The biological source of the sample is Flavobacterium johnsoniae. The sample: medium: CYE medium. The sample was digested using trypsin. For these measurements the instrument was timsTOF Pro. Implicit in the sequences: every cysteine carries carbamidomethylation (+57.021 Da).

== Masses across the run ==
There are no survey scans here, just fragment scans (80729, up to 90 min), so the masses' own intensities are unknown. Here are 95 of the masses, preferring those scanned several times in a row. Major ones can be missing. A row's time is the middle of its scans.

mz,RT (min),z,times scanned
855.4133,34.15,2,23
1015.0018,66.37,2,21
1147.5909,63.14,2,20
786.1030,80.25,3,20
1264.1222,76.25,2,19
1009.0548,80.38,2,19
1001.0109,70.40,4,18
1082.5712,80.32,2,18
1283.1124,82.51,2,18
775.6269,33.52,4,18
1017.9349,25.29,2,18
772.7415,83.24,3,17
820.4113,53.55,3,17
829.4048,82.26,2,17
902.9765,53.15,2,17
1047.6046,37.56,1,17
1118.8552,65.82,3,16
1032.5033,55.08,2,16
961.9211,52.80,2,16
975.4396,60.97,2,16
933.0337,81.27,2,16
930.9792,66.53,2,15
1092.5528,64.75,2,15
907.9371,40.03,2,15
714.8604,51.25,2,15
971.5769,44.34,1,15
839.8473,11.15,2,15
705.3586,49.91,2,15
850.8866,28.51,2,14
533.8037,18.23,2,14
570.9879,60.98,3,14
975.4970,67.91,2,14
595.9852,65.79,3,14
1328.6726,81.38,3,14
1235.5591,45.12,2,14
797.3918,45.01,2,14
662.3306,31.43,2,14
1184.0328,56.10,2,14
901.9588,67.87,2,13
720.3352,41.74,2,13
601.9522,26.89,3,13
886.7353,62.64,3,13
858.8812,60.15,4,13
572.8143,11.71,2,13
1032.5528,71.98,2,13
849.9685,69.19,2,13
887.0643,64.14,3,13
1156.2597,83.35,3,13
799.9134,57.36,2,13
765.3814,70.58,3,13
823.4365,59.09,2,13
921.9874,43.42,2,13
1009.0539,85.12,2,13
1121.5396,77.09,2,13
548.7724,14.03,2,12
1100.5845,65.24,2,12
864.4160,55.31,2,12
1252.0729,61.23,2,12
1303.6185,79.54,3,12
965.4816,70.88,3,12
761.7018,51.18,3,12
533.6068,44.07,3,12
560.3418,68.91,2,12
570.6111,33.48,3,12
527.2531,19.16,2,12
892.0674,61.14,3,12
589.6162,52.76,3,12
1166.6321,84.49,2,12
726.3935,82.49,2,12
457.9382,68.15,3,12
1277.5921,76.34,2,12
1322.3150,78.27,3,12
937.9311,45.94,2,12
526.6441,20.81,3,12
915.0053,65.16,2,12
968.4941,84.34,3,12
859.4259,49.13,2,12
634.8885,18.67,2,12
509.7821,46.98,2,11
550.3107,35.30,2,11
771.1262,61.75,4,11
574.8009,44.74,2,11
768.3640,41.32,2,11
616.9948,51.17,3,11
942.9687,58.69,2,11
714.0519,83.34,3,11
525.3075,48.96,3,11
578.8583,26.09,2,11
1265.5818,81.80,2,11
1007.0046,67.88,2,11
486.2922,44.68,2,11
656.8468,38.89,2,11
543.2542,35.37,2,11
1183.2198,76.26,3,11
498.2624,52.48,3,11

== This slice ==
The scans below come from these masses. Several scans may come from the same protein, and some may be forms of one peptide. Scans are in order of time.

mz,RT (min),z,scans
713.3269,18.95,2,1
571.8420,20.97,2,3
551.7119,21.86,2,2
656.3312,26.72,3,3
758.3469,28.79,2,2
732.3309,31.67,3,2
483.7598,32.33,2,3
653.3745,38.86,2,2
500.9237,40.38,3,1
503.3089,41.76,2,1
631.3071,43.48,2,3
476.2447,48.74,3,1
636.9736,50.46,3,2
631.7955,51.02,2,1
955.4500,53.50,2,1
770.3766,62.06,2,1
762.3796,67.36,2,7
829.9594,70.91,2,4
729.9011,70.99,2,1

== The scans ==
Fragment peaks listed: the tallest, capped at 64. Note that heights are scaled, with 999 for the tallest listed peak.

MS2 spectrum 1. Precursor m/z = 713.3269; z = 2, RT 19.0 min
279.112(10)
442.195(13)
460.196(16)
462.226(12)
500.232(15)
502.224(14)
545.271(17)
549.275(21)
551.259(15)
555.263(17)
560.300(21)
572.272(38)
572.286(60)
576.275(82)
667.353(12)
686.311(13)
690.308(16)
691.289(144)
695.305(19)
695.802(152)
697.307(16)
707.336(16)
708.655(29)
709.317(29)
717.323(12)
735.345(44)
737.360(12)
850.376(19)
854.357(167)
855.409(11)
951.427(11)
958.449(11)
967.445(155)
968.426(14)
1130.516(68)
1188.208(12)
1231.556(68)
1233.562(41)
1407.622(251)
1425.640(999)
Best hit: GHTYLYDGGTGER
Estimated probability: 0.99
Runners-up: none in contention
Assignments:
462.23 y4
576.28 y6
691.29 y7
854.36 y8
967.45 y9
1130.52 y10
1231.56 y11
572.29 b5
735.35 b6
850.38 b7
502.22 y5-NH3
717.32 b6-H2O
1425.64 precursor

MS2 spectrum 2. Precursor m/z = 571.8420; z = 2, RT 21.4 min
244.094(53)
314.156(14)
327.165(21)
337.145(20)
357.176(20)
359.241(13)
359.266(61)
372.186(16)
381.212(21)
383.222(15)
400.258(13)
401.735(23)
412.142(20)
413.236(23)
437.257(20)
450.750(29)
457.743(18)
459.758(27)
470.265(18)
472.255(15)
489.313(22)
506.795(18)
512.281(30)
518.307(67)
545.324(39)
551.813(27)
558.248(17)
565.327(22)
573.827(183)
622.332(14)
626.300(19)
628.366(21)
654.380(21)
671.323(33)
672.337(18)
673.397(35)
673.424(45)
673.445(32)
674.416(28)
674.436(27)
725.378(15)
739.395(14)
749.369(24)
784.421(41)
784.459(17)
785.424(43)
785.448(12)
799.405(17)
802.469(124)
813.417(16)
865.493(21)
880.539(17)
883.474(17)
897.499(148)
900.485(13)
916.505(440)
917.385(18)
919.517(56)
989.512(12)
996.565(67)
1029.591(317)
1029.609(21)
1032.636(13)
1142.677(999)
Best hit: LINEKGELVK
Estimated probability: 0.99
Runners-up: none in contention
Assignments:
359.27 y3
545.32 y5
673.42 y6
802.47 y7
401.74 y7++
916.51 y8
1029.59 y9
470.27 b4
784.42 b7
897.50 b8
996.57 b9
784.46 y7-H2O
785.45 y7-NH3
506.80 y9-NH3++
1142.68 precursor
357.18 int INE
372.19 int NEK

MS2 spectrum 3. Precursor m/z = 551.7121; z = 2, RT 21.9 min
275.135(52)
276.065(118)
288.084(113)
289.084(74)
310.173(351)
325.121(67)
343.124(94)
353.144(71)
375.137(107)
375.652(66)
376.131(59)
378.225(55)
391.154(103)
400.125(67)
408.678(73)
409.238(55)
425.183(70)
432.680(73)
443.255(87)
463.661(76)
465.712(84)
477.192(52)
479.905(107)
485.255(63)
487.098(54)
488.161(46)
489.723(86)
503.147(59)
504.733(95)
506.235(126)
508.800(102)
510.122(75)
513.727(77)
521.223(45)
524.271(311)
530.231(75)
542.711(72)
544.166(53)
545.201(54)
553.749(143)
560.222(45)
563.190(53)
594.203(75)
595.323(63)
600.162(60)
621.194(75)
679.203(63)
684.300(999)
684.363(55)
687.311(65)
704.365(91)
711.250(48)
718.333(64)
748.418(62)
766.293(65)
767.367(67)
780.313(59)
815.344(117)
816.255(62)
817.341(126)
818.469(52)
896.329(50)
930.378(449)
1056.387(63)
Best hit: GDDMCDVYK
Estimated probability: 0.99
Runners-up: none in contention
Assignments:
310.17 y2
409.24 y3
524.27 y4
684.30 y5
815.34 y6
930.38 y7
288.08 b3
542.71 precursor-H2O++

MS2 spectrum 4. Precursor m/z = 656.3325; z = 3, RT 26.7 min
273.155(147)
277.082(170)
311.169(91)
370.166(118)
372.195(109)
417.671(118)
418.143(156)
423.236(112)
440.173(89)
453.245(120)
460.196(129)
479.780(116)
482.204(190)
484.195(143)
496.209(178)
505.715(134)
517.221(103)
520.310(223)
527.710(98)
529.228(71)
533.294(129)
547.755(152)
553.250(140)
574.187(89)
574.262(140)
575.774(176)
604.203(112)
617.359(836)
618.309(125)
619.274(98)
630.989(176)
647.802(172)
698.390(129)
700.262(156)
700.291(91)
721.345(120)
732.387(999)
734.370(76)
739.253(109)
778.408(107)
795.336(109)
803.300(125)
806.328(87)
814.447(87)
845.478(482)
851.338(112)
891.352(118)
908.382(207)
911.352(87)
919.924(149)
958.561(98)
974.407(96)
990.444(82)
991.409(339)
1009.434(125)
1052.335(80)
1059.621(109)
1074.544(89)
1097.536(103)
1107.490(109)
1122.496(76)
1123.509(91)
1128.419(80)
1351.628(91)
Best hit: KDGSEYNGGTILDPTSGKK
Estimated probability: 0.99
Runners-up: none in contention
Assignments:
520.31 y5
617.36 y6
732.39 y7
845.48 y8
423.24 y8++
958.56 y9
479.78 y9++
1059.62 y10
919.92 y18++
517.22 b5
851.34 b8
908.38 b9
1009.43 b10
1122.50 b11
618.31 b12++
370.17 b4-H2O
417.67 b8-NH3++
891.35 b9-NH3
991.41 b10-H2O
496.21 b10-H2O++
553.25 b11-NH3++
273.16 a3

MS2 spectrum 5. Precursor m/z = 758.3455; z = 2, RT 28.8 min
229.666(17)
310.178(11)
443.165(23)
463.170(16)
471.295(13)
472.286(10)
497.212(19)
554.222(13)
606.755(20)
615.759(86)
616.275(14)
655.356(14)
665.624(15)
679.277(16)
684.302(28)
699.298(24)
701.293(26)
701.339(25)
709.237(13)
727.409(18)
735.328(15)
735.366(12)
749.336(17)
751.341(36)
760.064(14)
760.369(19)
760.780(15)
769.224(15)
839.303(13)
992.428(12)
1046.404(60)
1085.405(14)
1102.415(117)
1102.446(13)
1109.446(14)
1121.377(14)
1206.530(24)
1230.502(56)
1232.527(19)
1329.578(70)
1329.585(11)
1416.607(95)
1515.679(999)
Against scan 3, this peptide measures about 413.27 Da heavier. Recurring here: that scan's y2 and y5. Moved by the same mass: that scan's b3 to 701.34 (b7 here).
Best hit: VSVKGDDMCDVYK
Estimated probability: 0.99
Runners-up: none in contention
Assignments:
310.18 y2
684.30 y5
1102.42 y9
1230.50 y10
615.76 y10++
1329.58 y11
1416.61 y12
471.30 b5
701.34 b7
992.43 b9
554.22 b10++
1206.53 b11
1085.41 y9-NH3
606.76 y10-H2O++
749.34 precursor-H2O++
1515.68 precursor

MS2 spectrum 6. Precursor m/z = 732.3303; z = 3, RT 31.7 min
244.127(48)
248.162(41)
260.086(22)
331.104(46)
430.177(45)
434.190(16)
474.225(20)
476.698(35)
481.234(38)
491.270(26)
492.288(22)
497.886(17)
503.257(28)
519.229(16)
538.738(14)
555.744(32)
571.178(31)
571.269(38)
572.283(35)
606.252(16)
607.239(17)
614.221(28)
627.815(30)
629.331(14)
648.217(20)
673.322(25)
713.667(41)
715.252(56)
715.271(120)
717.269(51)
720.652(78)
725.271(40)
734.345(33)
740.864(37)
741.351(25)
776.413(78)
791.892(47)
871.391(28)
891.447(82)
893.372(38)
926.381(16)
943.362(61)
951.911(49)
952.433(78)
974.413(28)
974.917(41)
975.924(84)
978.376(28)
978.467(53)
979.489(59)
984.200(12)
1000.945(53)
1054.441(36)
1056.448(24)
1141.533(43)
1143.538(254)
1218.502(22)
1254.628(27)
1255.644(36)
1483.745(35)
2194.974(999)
Best hit: GHVCCTPEIYSDGIDKDTK
Estimated probability: 0.99
Runners-up: none in contention
Assignments:
248.16 y2
776.41 y7
891.45 y8
978.47 y9
1141.53 y10
571.27 y10++
1254.63 y11
627.82 y11++
740.86 y13++
871.39 y15++
1000.95 y17++
614.22 b5
715.27 b6
1054.44 b9
974.41 b17++
481.23 y9-NH3++
2194.97 precursor
260.09 int SDG
974.92 b17++ 13C

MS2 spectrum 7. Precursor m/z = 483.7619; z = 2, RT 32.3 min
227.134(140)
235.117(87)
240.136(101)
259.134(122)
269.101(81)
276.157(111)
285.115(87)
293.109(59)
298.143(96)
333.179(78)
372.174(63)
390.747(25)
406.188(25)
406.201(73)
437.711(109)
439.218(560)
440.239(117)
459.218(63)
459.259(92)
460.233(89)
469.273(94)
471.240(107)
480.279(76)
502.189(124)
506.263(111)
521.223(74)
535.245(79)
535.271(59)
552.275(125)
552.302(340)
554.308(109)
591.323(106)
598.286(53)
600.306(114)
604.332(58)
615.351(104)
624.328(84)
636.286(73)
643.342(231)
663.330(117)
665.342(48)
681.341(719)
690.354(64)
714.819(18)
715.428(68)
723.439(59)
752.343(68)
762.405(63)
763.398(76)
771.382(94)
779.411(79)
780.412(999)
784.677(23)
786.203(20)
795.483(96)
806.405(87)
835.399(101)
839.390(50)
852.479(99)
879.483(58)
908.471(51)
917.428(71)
Best hit: SVVEIYEK
Estimated probability: 0.99
Runners-up: none in contention
Assignments:
276.16 y2
439.22 y3
552.30 y4
681.34 y5
780.41 y6
879.48 y7
440.24 y7++
535.27 y4-NH3
663.33 y5-H2O
762.41 y6-H2O
763.40 y6-NH3

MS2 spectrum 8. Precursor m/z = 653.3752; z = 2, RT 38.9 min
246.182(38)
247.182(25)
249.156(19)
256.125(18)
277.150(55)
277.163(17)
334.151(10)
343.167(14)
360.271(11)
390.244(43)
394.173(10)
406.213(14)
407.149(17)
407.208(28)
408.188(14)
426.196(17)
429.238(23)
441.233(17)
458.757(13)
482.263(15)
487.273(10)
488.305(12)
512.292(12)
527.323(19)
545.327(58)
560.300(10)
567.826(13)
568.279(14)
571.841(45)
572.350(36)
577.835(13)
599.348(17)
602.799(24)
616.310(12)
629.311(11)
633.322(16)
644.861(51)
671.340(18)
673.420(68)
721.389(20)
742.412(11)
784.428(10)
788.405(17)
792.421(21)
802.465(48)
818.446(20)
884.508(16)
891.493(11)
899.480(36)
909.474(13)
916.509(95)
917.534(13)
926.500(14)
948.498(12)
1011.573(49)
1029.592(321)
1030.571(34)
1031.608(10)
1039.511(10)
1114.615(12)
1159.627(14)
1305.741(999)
Relative to scan 2, this peptide measures about 163.07 Da heavier. Shared peaks include scan 2's y5, y6, y7, y8 and y9. Shifted by that mass: scan 2's b4 to 633.32 (b5 here), b9 to 1159.63 (b10 here).
Best hit: YLINEKGELVK
Estimated probability: 0.99
Runners-up: none in contention
Assignments:
246.18 y2
488.31 y4
545.33 y5
673.42 y6
802.47 y7
916.51 y8
458.76 y8++
1029.59 y9
571.84 y10++
277.15 b2
390.24 b3
633.32 b5
818.45 b7
1159.63 b10
527.32 y5-H2O
899.48 y8-NH3
1011.57 y9-H2O
249.16 a2
644.86 precursor-NH3++
1305.74 precursor

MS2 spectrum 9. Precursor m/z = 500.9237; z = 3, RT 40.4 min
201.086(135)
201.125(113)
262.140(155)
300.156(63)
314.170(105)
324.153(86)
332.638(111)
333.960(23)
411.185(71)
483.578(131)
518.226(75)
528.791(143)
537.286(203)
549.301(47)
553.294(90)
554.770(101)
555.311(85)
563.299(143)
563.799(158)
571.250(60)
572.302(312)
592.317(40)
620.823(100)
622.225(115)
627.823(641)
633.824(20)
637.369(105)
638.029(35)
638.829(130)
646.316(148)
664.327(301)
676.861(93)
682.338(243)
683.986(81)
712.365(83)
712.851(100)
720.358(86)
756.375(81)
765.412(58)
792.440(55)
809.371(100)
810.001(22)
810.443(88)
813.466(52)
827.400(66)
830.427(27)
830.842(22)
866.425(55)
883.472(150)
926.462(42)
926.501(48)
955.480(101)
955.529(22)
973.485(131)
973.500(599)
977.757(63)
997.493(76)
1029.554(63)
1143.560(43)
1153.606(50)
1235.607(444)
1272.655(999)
Best hit: DLEAVYKEYKDK
Estimated probability: 0.99
Runners-up: none in contention
Assignments:
262.14 y2
553.29 y4
682.34 y5
810.44 y6
973.50 y7
572.30 y9++
1272.66 y10
664.33 y5-H2O
792.44 y6-H2O
955.48 y7-H2O
563.30 y9-H2O++
563.80 y9-NH3++
627.82 y10-H2O++
411.19 b4-H2O
201.13 a2
201.09 int EA
300.16 int EAV
314.17 int LEA
549.30 int KEYK

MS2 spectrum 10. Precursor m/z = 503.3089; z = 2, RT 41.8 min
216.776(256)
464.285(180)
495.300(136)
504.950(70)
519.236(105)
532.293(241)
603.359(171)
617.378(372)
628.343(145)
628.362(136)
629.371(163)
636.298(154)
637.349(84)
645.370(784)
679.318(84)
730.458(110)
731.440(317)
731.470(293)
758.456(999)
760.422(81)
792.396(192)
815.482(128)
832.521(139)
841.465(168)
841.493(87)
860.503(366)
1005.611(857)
Best hit: RVEFLITK
Estimated probability: 0.90
Runners-up: none in contention
Assignments:
532.29 b4
645.37 b5
758.46 b6
628.34 b5-NH3
841.49 b7-H2O
617.38 a5
730.46 a6
1005.61 precursor

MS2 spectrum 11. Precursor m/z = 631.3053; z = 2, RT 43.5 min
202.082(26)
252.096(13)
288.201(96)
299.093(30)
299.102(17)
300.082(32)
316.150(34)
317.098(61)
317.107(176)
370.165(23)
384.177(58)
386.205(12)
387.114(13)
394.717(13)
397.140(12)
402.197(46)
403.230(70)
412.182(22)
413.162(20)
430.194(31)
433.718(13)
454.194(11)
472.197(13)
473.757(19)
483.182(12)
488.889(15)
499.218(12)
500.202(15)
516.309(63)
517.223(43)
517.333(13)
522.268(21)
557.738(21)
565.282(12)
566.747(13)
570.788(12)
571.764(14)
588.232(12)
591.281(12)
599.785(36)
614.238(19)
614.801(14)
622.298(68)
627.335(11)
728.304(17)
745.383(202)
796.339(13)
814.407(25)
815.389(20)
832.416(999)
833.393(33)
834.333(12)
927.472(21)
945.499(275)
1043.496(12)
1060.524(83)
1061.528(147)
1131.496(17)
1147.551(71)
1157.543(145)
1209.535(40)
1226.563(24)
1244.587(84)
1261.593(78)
Best hit: NSDISDNLDLR
Estimated probability: 0.99
Runners-up: none in contention
Assignments:
288.20 y2
403.23 y3
516.31 y4
745.38 y6
832.42 y7
945.50 y8
1060.52 y9
1147.55 y10
202.08 b2
317.11 b3
430.19 b4
517.22 b5
386.21 y3-NH3
814.41 y7-H2O
815.39 y7-NH3
1043.50 y9-NH3
565.28 y10-H2O++
299.10 b3-H2O
300.08 b3-NH3
412.18 b4-H2O
413.16 b4-NH3
499.22 b5-H2O
500.20 b5-NH3
614.24 b6-H2O
402.20 a4
622.30 precursor-H2O++
1261.59 precursor
316.15 int SDI

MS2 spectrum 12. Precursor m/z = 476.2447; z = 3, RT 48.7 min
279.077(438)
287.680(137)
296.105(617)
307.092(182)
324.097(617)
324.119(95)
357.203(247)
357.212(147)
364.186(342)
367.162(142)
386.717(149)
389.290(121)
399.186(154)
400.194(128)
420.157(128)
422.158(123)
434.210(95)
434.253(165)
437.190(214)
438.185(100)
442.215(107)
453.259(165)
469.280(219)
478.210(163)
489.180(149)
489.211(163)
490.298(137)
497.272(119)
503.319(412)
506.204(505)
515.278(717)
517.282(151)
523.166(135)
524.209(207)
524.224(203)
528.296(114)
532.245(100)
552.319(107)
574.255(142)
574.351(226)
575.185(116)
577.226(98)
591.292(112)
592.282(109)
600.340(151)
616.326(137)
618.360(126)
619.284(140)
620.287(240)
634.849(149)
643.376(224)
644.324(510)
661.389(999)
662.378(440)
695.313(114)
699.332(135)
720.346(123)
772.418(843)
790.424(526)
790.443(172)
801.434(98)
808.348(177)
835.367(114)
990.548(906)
Best hit: CYISLESADKLK
Estimated probability: 0.99
Runners-up: none in contention
Assignments:
503.32 y4
574.35 y5
287.68 y5++
661.39 y6
790.42 y7
990.55 y9
552.32 y10++
324.10 b2
437.19 b3
524.22 b4
643.38 y6-H2O
772.42 y7-H2O
386.72 y7-H2O++
506.20 b4-H2O
619.28 b5-H2O
835.37 b7-H2O
296.11 a2
357.21 int DKL
364.19 int YIS

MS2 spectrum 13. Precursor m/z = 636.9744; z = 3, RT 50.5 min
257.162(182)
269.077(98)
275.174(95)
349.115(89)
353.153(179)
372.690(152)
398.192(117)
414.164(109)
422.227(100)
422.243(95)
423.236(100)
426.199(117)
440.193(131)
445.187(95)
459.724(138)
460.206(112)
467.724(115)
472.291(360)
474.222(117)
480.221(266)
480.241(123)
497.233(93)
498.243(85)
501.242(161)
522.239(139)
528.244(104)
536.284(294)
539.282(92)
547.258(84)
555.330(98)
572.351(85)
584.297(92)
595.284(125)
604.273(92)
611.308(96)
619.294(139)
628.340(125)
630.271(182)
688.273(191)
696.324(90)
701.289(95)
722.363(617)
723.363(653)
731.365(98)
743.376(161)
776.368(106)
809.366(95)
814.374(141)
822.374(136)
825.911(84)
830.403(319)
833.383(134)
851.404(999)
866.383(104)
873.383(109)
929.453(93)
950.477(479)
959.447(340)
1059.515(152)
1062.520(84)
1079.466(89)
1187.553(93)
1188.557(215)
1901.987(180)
Best hit: SKNGLQDSEVEWNFQK
Estimated probability: 0.99
Runners-up: none in contention
Assignments:
275.17 y2
422.24 y3
536.28 y4
722.36 y5
851.40 y6
426.20 y6++
950.48 y7
628.34 b6
743.38 b7
830.40 b8
959.45 b9
480.22 b9++
1187.55 b11
257.16 y2-H2O
833.38 y6-H2O
696.32 y11-H2O++
611.31 b6-NH3
809.37 b14-NH3++
873.38 b15-NH3++

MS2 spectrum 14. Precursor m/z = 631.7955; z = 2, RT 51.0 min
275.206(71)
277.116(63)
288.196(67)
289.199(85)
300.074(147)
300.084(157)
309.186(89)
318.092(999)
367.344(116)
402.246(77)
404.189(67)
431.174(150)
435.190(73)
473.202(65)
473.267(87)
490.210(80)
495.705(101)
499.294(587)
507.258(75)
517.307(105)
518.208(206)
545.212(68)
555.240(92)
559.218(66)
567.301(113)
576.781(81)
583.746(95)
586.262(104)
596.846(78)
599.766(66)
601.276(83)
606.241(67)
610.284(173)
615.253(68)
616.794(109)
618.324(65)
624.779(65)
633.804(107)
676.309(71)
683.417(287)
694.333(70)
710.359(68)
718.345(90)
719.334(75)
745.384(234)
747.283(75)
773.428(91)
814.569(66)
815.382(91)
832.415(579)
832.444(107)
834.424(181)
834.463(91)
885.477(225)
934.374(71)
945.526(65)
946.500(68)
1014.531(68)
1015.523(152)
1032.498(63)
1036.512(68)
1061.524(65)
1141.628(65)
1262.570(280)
Best hit: N(deam)SDISDNLDLR
Estimated probability: 0.50
Runners-up: none in contention
Assignments:
745.38 y6
832.42 y7
318.09 b3
431.17 b4
518.21 b5
747.28 b7
815.38 y7-NH3
300.08 b3-H2O
490.21 a5

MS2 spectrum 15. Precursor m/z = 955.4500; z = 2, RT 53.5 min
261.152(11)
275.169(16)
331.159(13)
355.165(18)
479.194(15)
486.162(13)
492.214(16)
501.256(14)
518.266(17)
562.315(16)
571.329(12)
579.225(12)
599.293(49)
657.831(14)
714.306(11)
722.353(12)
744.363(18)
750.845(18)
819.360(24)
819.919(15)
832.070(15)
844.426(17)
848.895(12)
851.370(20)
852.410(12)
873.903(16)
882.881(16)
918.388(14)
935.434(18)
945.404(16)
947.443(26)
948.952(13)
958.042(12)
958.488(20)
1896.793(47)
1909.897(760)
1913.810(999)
Best hit: SKN(deam)GLQDSEVEWNFQK
Estimated probability: 0.40
Runners-up: none in contention
Assignments:
275.17 y2
722.35 y5
331.16 b3
744.36 b7
1909.90 precursor

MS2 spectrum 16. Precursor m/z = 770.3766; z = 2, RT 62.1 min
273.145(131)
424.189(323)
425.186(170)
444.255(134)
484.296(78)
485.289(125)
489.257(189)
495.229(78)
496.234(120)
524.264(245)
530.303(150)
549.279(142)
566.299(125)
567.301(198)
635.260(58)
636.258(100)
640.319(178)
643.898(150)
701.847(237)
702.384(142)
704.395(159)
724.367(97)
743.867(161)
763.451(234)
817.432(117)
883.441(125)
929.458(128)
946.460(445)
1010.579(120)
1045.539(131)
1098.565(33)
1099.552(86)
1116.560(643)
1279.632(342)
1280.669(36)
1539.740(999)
Best hit: M(ox)LYAVEDFAHLSK
Estimated probability: 0.99
Runners-up: none in contention
Assignments:
484.30 y4
702.38 y6
817.43 y7
946.46 y8
1045.54 y9
1116.56 y10
1279.63 y11
640.32 y11++
424.19 b3
495.23 b4
1098.57 y10-H2O
1099.55 y10-NH3
1539.74 precursor

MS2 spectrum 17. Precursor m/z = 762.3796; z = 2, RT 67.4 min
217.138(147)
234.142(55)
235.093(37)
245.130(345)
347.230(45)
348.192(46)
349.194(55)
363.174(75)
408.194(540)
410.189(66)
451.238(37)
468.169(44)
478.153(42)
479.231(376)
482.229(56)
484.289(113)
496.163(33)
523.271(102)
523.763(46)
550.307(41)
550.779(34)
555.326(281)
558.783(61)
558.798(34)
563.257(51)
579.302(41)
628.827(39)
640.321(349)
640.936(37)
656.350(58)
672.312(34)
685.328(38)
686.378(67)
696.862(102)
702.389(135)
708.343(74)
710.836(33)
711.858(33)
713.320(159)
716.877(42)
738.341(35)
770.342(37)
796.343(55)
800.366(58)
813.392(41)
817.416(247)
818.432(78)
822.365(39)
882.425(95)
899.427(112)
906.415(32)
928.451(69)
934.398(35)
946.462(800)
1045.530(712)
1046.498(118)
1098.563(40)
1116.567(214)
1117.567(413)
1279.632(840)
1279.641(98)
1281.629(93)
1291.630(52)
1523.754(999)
Relative to scan 16, the neutral mass is about 15.99 Da lighter. Shared peaks include that scan's y4, y6, y7, y8, y9, y10, y11 and y11++. Moved by the same mass: scan 16's b3 to 408.19, b4 to 479.23.
Best hit: MLYAVEDFAHLSK
Estimated probability: 0.99
Runners-up: none in contention
Assignments:
234.14 y2
347.23 y3
484.29 y4
555.33 y5
702.39 y6
817.42 y7
946.46 y8
1045.53 y9
523.27 y9++
1116.57 y10
558.78 y10++
1279.63 y11
640.32 y11++
696.86 y12++
245.13 b2
408.19 b3
479.23 b4
822.37 b7
928.45 y8-H2O
1098.56 y10-H2O
217.14 a2
451.24 a4
1523.75 precursor
348.19 int LYA

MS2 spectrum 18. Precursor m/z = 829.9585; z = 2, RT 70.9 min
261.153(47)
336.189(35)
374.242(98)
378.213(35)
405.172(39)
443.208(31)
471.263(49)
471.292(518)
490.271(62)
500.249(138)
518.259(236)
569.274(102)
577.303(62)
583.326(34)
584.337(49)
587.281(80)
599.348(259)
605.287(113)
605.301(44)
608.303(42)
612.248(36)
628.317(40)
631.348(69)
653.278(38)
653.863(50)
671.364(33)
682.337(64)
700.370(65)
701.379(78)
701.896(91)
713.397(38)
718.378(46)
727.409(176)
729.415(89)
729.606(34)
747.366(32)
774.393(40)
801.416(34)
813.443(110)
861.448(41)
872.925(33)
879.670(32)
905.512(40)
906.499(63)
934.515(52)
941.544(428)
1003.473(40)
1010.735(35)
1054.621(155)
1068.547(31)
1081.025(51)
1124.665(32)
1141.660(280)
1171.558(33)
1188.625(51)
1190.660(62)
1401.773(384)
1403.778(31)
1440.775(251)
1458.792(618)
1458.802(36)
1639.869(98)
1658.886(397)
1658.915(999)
Best hit: SIGPYSLITQQPLGGK
Estimated probability: 0.99
Runners-up: none in contention
Assignments:
261.15 y3
374.24 y4
471.29 y5
599.35 y6
727.41 y7
941.54 y9
1054.62 y10
1141.66 y11
1401.77 y13
701.38 y13++
1458.79 y14
518.26 b5
605.29 b6
718.38 b7
1188.63 b11
1440.78 y14-H2O
500.25 b5-H2O
587.28 b6-H2O
700.37 b7-H2O
813.44 b8-H2O
1658.92 precursor

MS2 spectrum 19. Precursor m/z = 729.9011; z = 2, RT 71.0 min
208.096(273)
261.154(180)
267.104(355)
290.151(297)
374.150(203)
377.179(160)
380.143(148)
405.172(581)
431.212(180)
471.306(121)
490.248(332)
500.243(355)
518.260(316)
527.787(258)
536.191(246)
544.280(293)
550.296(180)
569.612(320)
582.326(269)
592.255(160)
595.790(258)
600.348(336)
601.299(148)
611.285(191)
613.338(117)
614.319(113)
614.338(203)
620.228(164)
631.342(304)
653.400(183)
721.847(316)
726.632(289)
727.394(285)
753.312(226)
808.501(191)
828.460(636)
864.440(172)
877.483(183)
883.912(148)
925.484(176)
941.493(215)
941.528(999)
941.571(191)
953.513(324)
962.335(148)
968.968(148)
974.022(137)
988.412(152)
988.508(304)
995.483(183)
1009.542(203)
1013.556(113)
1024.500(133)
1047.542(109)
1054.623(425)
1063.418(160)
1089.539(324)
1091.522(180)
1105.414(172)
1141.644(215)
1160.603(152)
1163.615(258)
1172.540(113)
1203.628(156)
Compared with scan 18, the neutral mass is about 200.11 Da lighter. Recurring here: scan 18's y3, y9, y10 and y11. Moved by the same mass: that scan's b6 to 405.17 (b4 here), b7 to 518.26 (b5 here), b11 to 988.51 (b9 here).
Best hit: GPYSLITQQPLGGK
Estimated probability: 0.90
Runners-up: none in contention
Assignments:
261.15 y3
828.46 y8
941.53 y9
1054.62 y10
1141.64 y11
405.17 b4
518.26 b5
631.34 b6
988.51 b9
582.33 y6-NH3
500.24 b5-H2O
613.34 b6-H2O
290.15 a3
377.18 a4

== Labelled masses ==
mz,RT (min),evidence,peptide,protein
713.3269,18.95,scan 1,GHTYLYDGGTGER,rpoB
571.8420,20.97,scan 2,LINEKGELVK,Glutathione peroxidase (A0A1J7C583)
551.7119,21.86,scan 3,GDDMCDVYK,Glutathione peroxidase (A0A1J7C583)
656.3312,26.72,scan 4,KDGSEYNGGTILDPTSGKK,DUF2147 domain-containing protein (A0A1J7CQ59)
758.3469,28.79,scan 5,VSVKGDDMCDVYK,Glutathione peroxidase (A0A1J7C583)
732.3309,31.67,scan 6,GHVCCTPEIYSDGIDKDTK,OmpA family protein (A0A1M5RHM6)
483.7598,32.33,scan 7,SVVEIYEK,DUF2147 domain-containing protein (A0A1J7CQ59)
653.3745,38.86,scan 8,YLINEKGELVK,Glutathione peroxidase (A0A1J7C583)
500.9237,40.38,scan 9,DLEAVYKEYKDK,Glutathione peroxidase (A0A1J7C583)
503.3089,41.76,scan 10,RVEFLITK,OmpA family protein (A0A1M5RHM6)
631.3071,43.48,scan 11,NSDISDNLDLR,DUF3300 domain-containing protein (A0A1M5J0N9)
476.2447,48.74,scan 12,CYISLESADKLK,DUF2147 domain-containing protein (A0A1J7CQ59)
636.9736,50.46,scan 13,SKNGLQDSEVEWNFQK,Glutathione peroxidase (A0A1J7C583)
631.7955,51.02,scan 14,N(deam)SDISDNLDLR (only a guess),"DUF3300 domain-containing protein (A0A1M5J0N9), if the peptide is right"
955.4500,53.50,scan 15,SKN(deam)GLQDSEVEWNFQK (only a guess),"Glutathione peroxidase (A0A1J7C583), if the peptide is right"
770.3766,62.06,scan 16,M(ox)LYAVEDFAHLSK,rpoB
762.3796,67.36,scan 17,MLYAVEDFAHLSK,rpoB
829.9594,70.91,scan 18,SIGPYSLITQQPLGGK,rpoB
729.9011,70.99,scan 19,GPYSLITQQPLGGK,rpoB

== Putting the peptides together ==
- Scans 1, 16, 17, 18 and 19: 4 peptides of DNA-directed RNA polymerase subunit beta (rpoB, A5FIJ3). These scans cover residues 969-981, 1137-1149 and 1176-1191 of its 1270 residues.
- Scans 2, 3, 5, 8, 9 and 13: 6 peptides of Glutathione peroxidase (BKM63_18440, A0A1J7C583). These scans cover residues 80-91, 132-144 and 150-176 of its 195 residues. Scan 15 may belong here too.
- Scans 4, 7 and 12: 3 peptides of DUF2147 domain-containing protein (BKM63_14835, A0A1J7CQ59). These scans cover residues 38-45, 89-107 and 110-121 of its 142 residues.
- Scans 6 and 10: 2 peptides of OmpA family protein (SAMN05444388_108150, A0A1M5RHM6). These scans cover residues 195-213 and 259-266 of its 267 residues.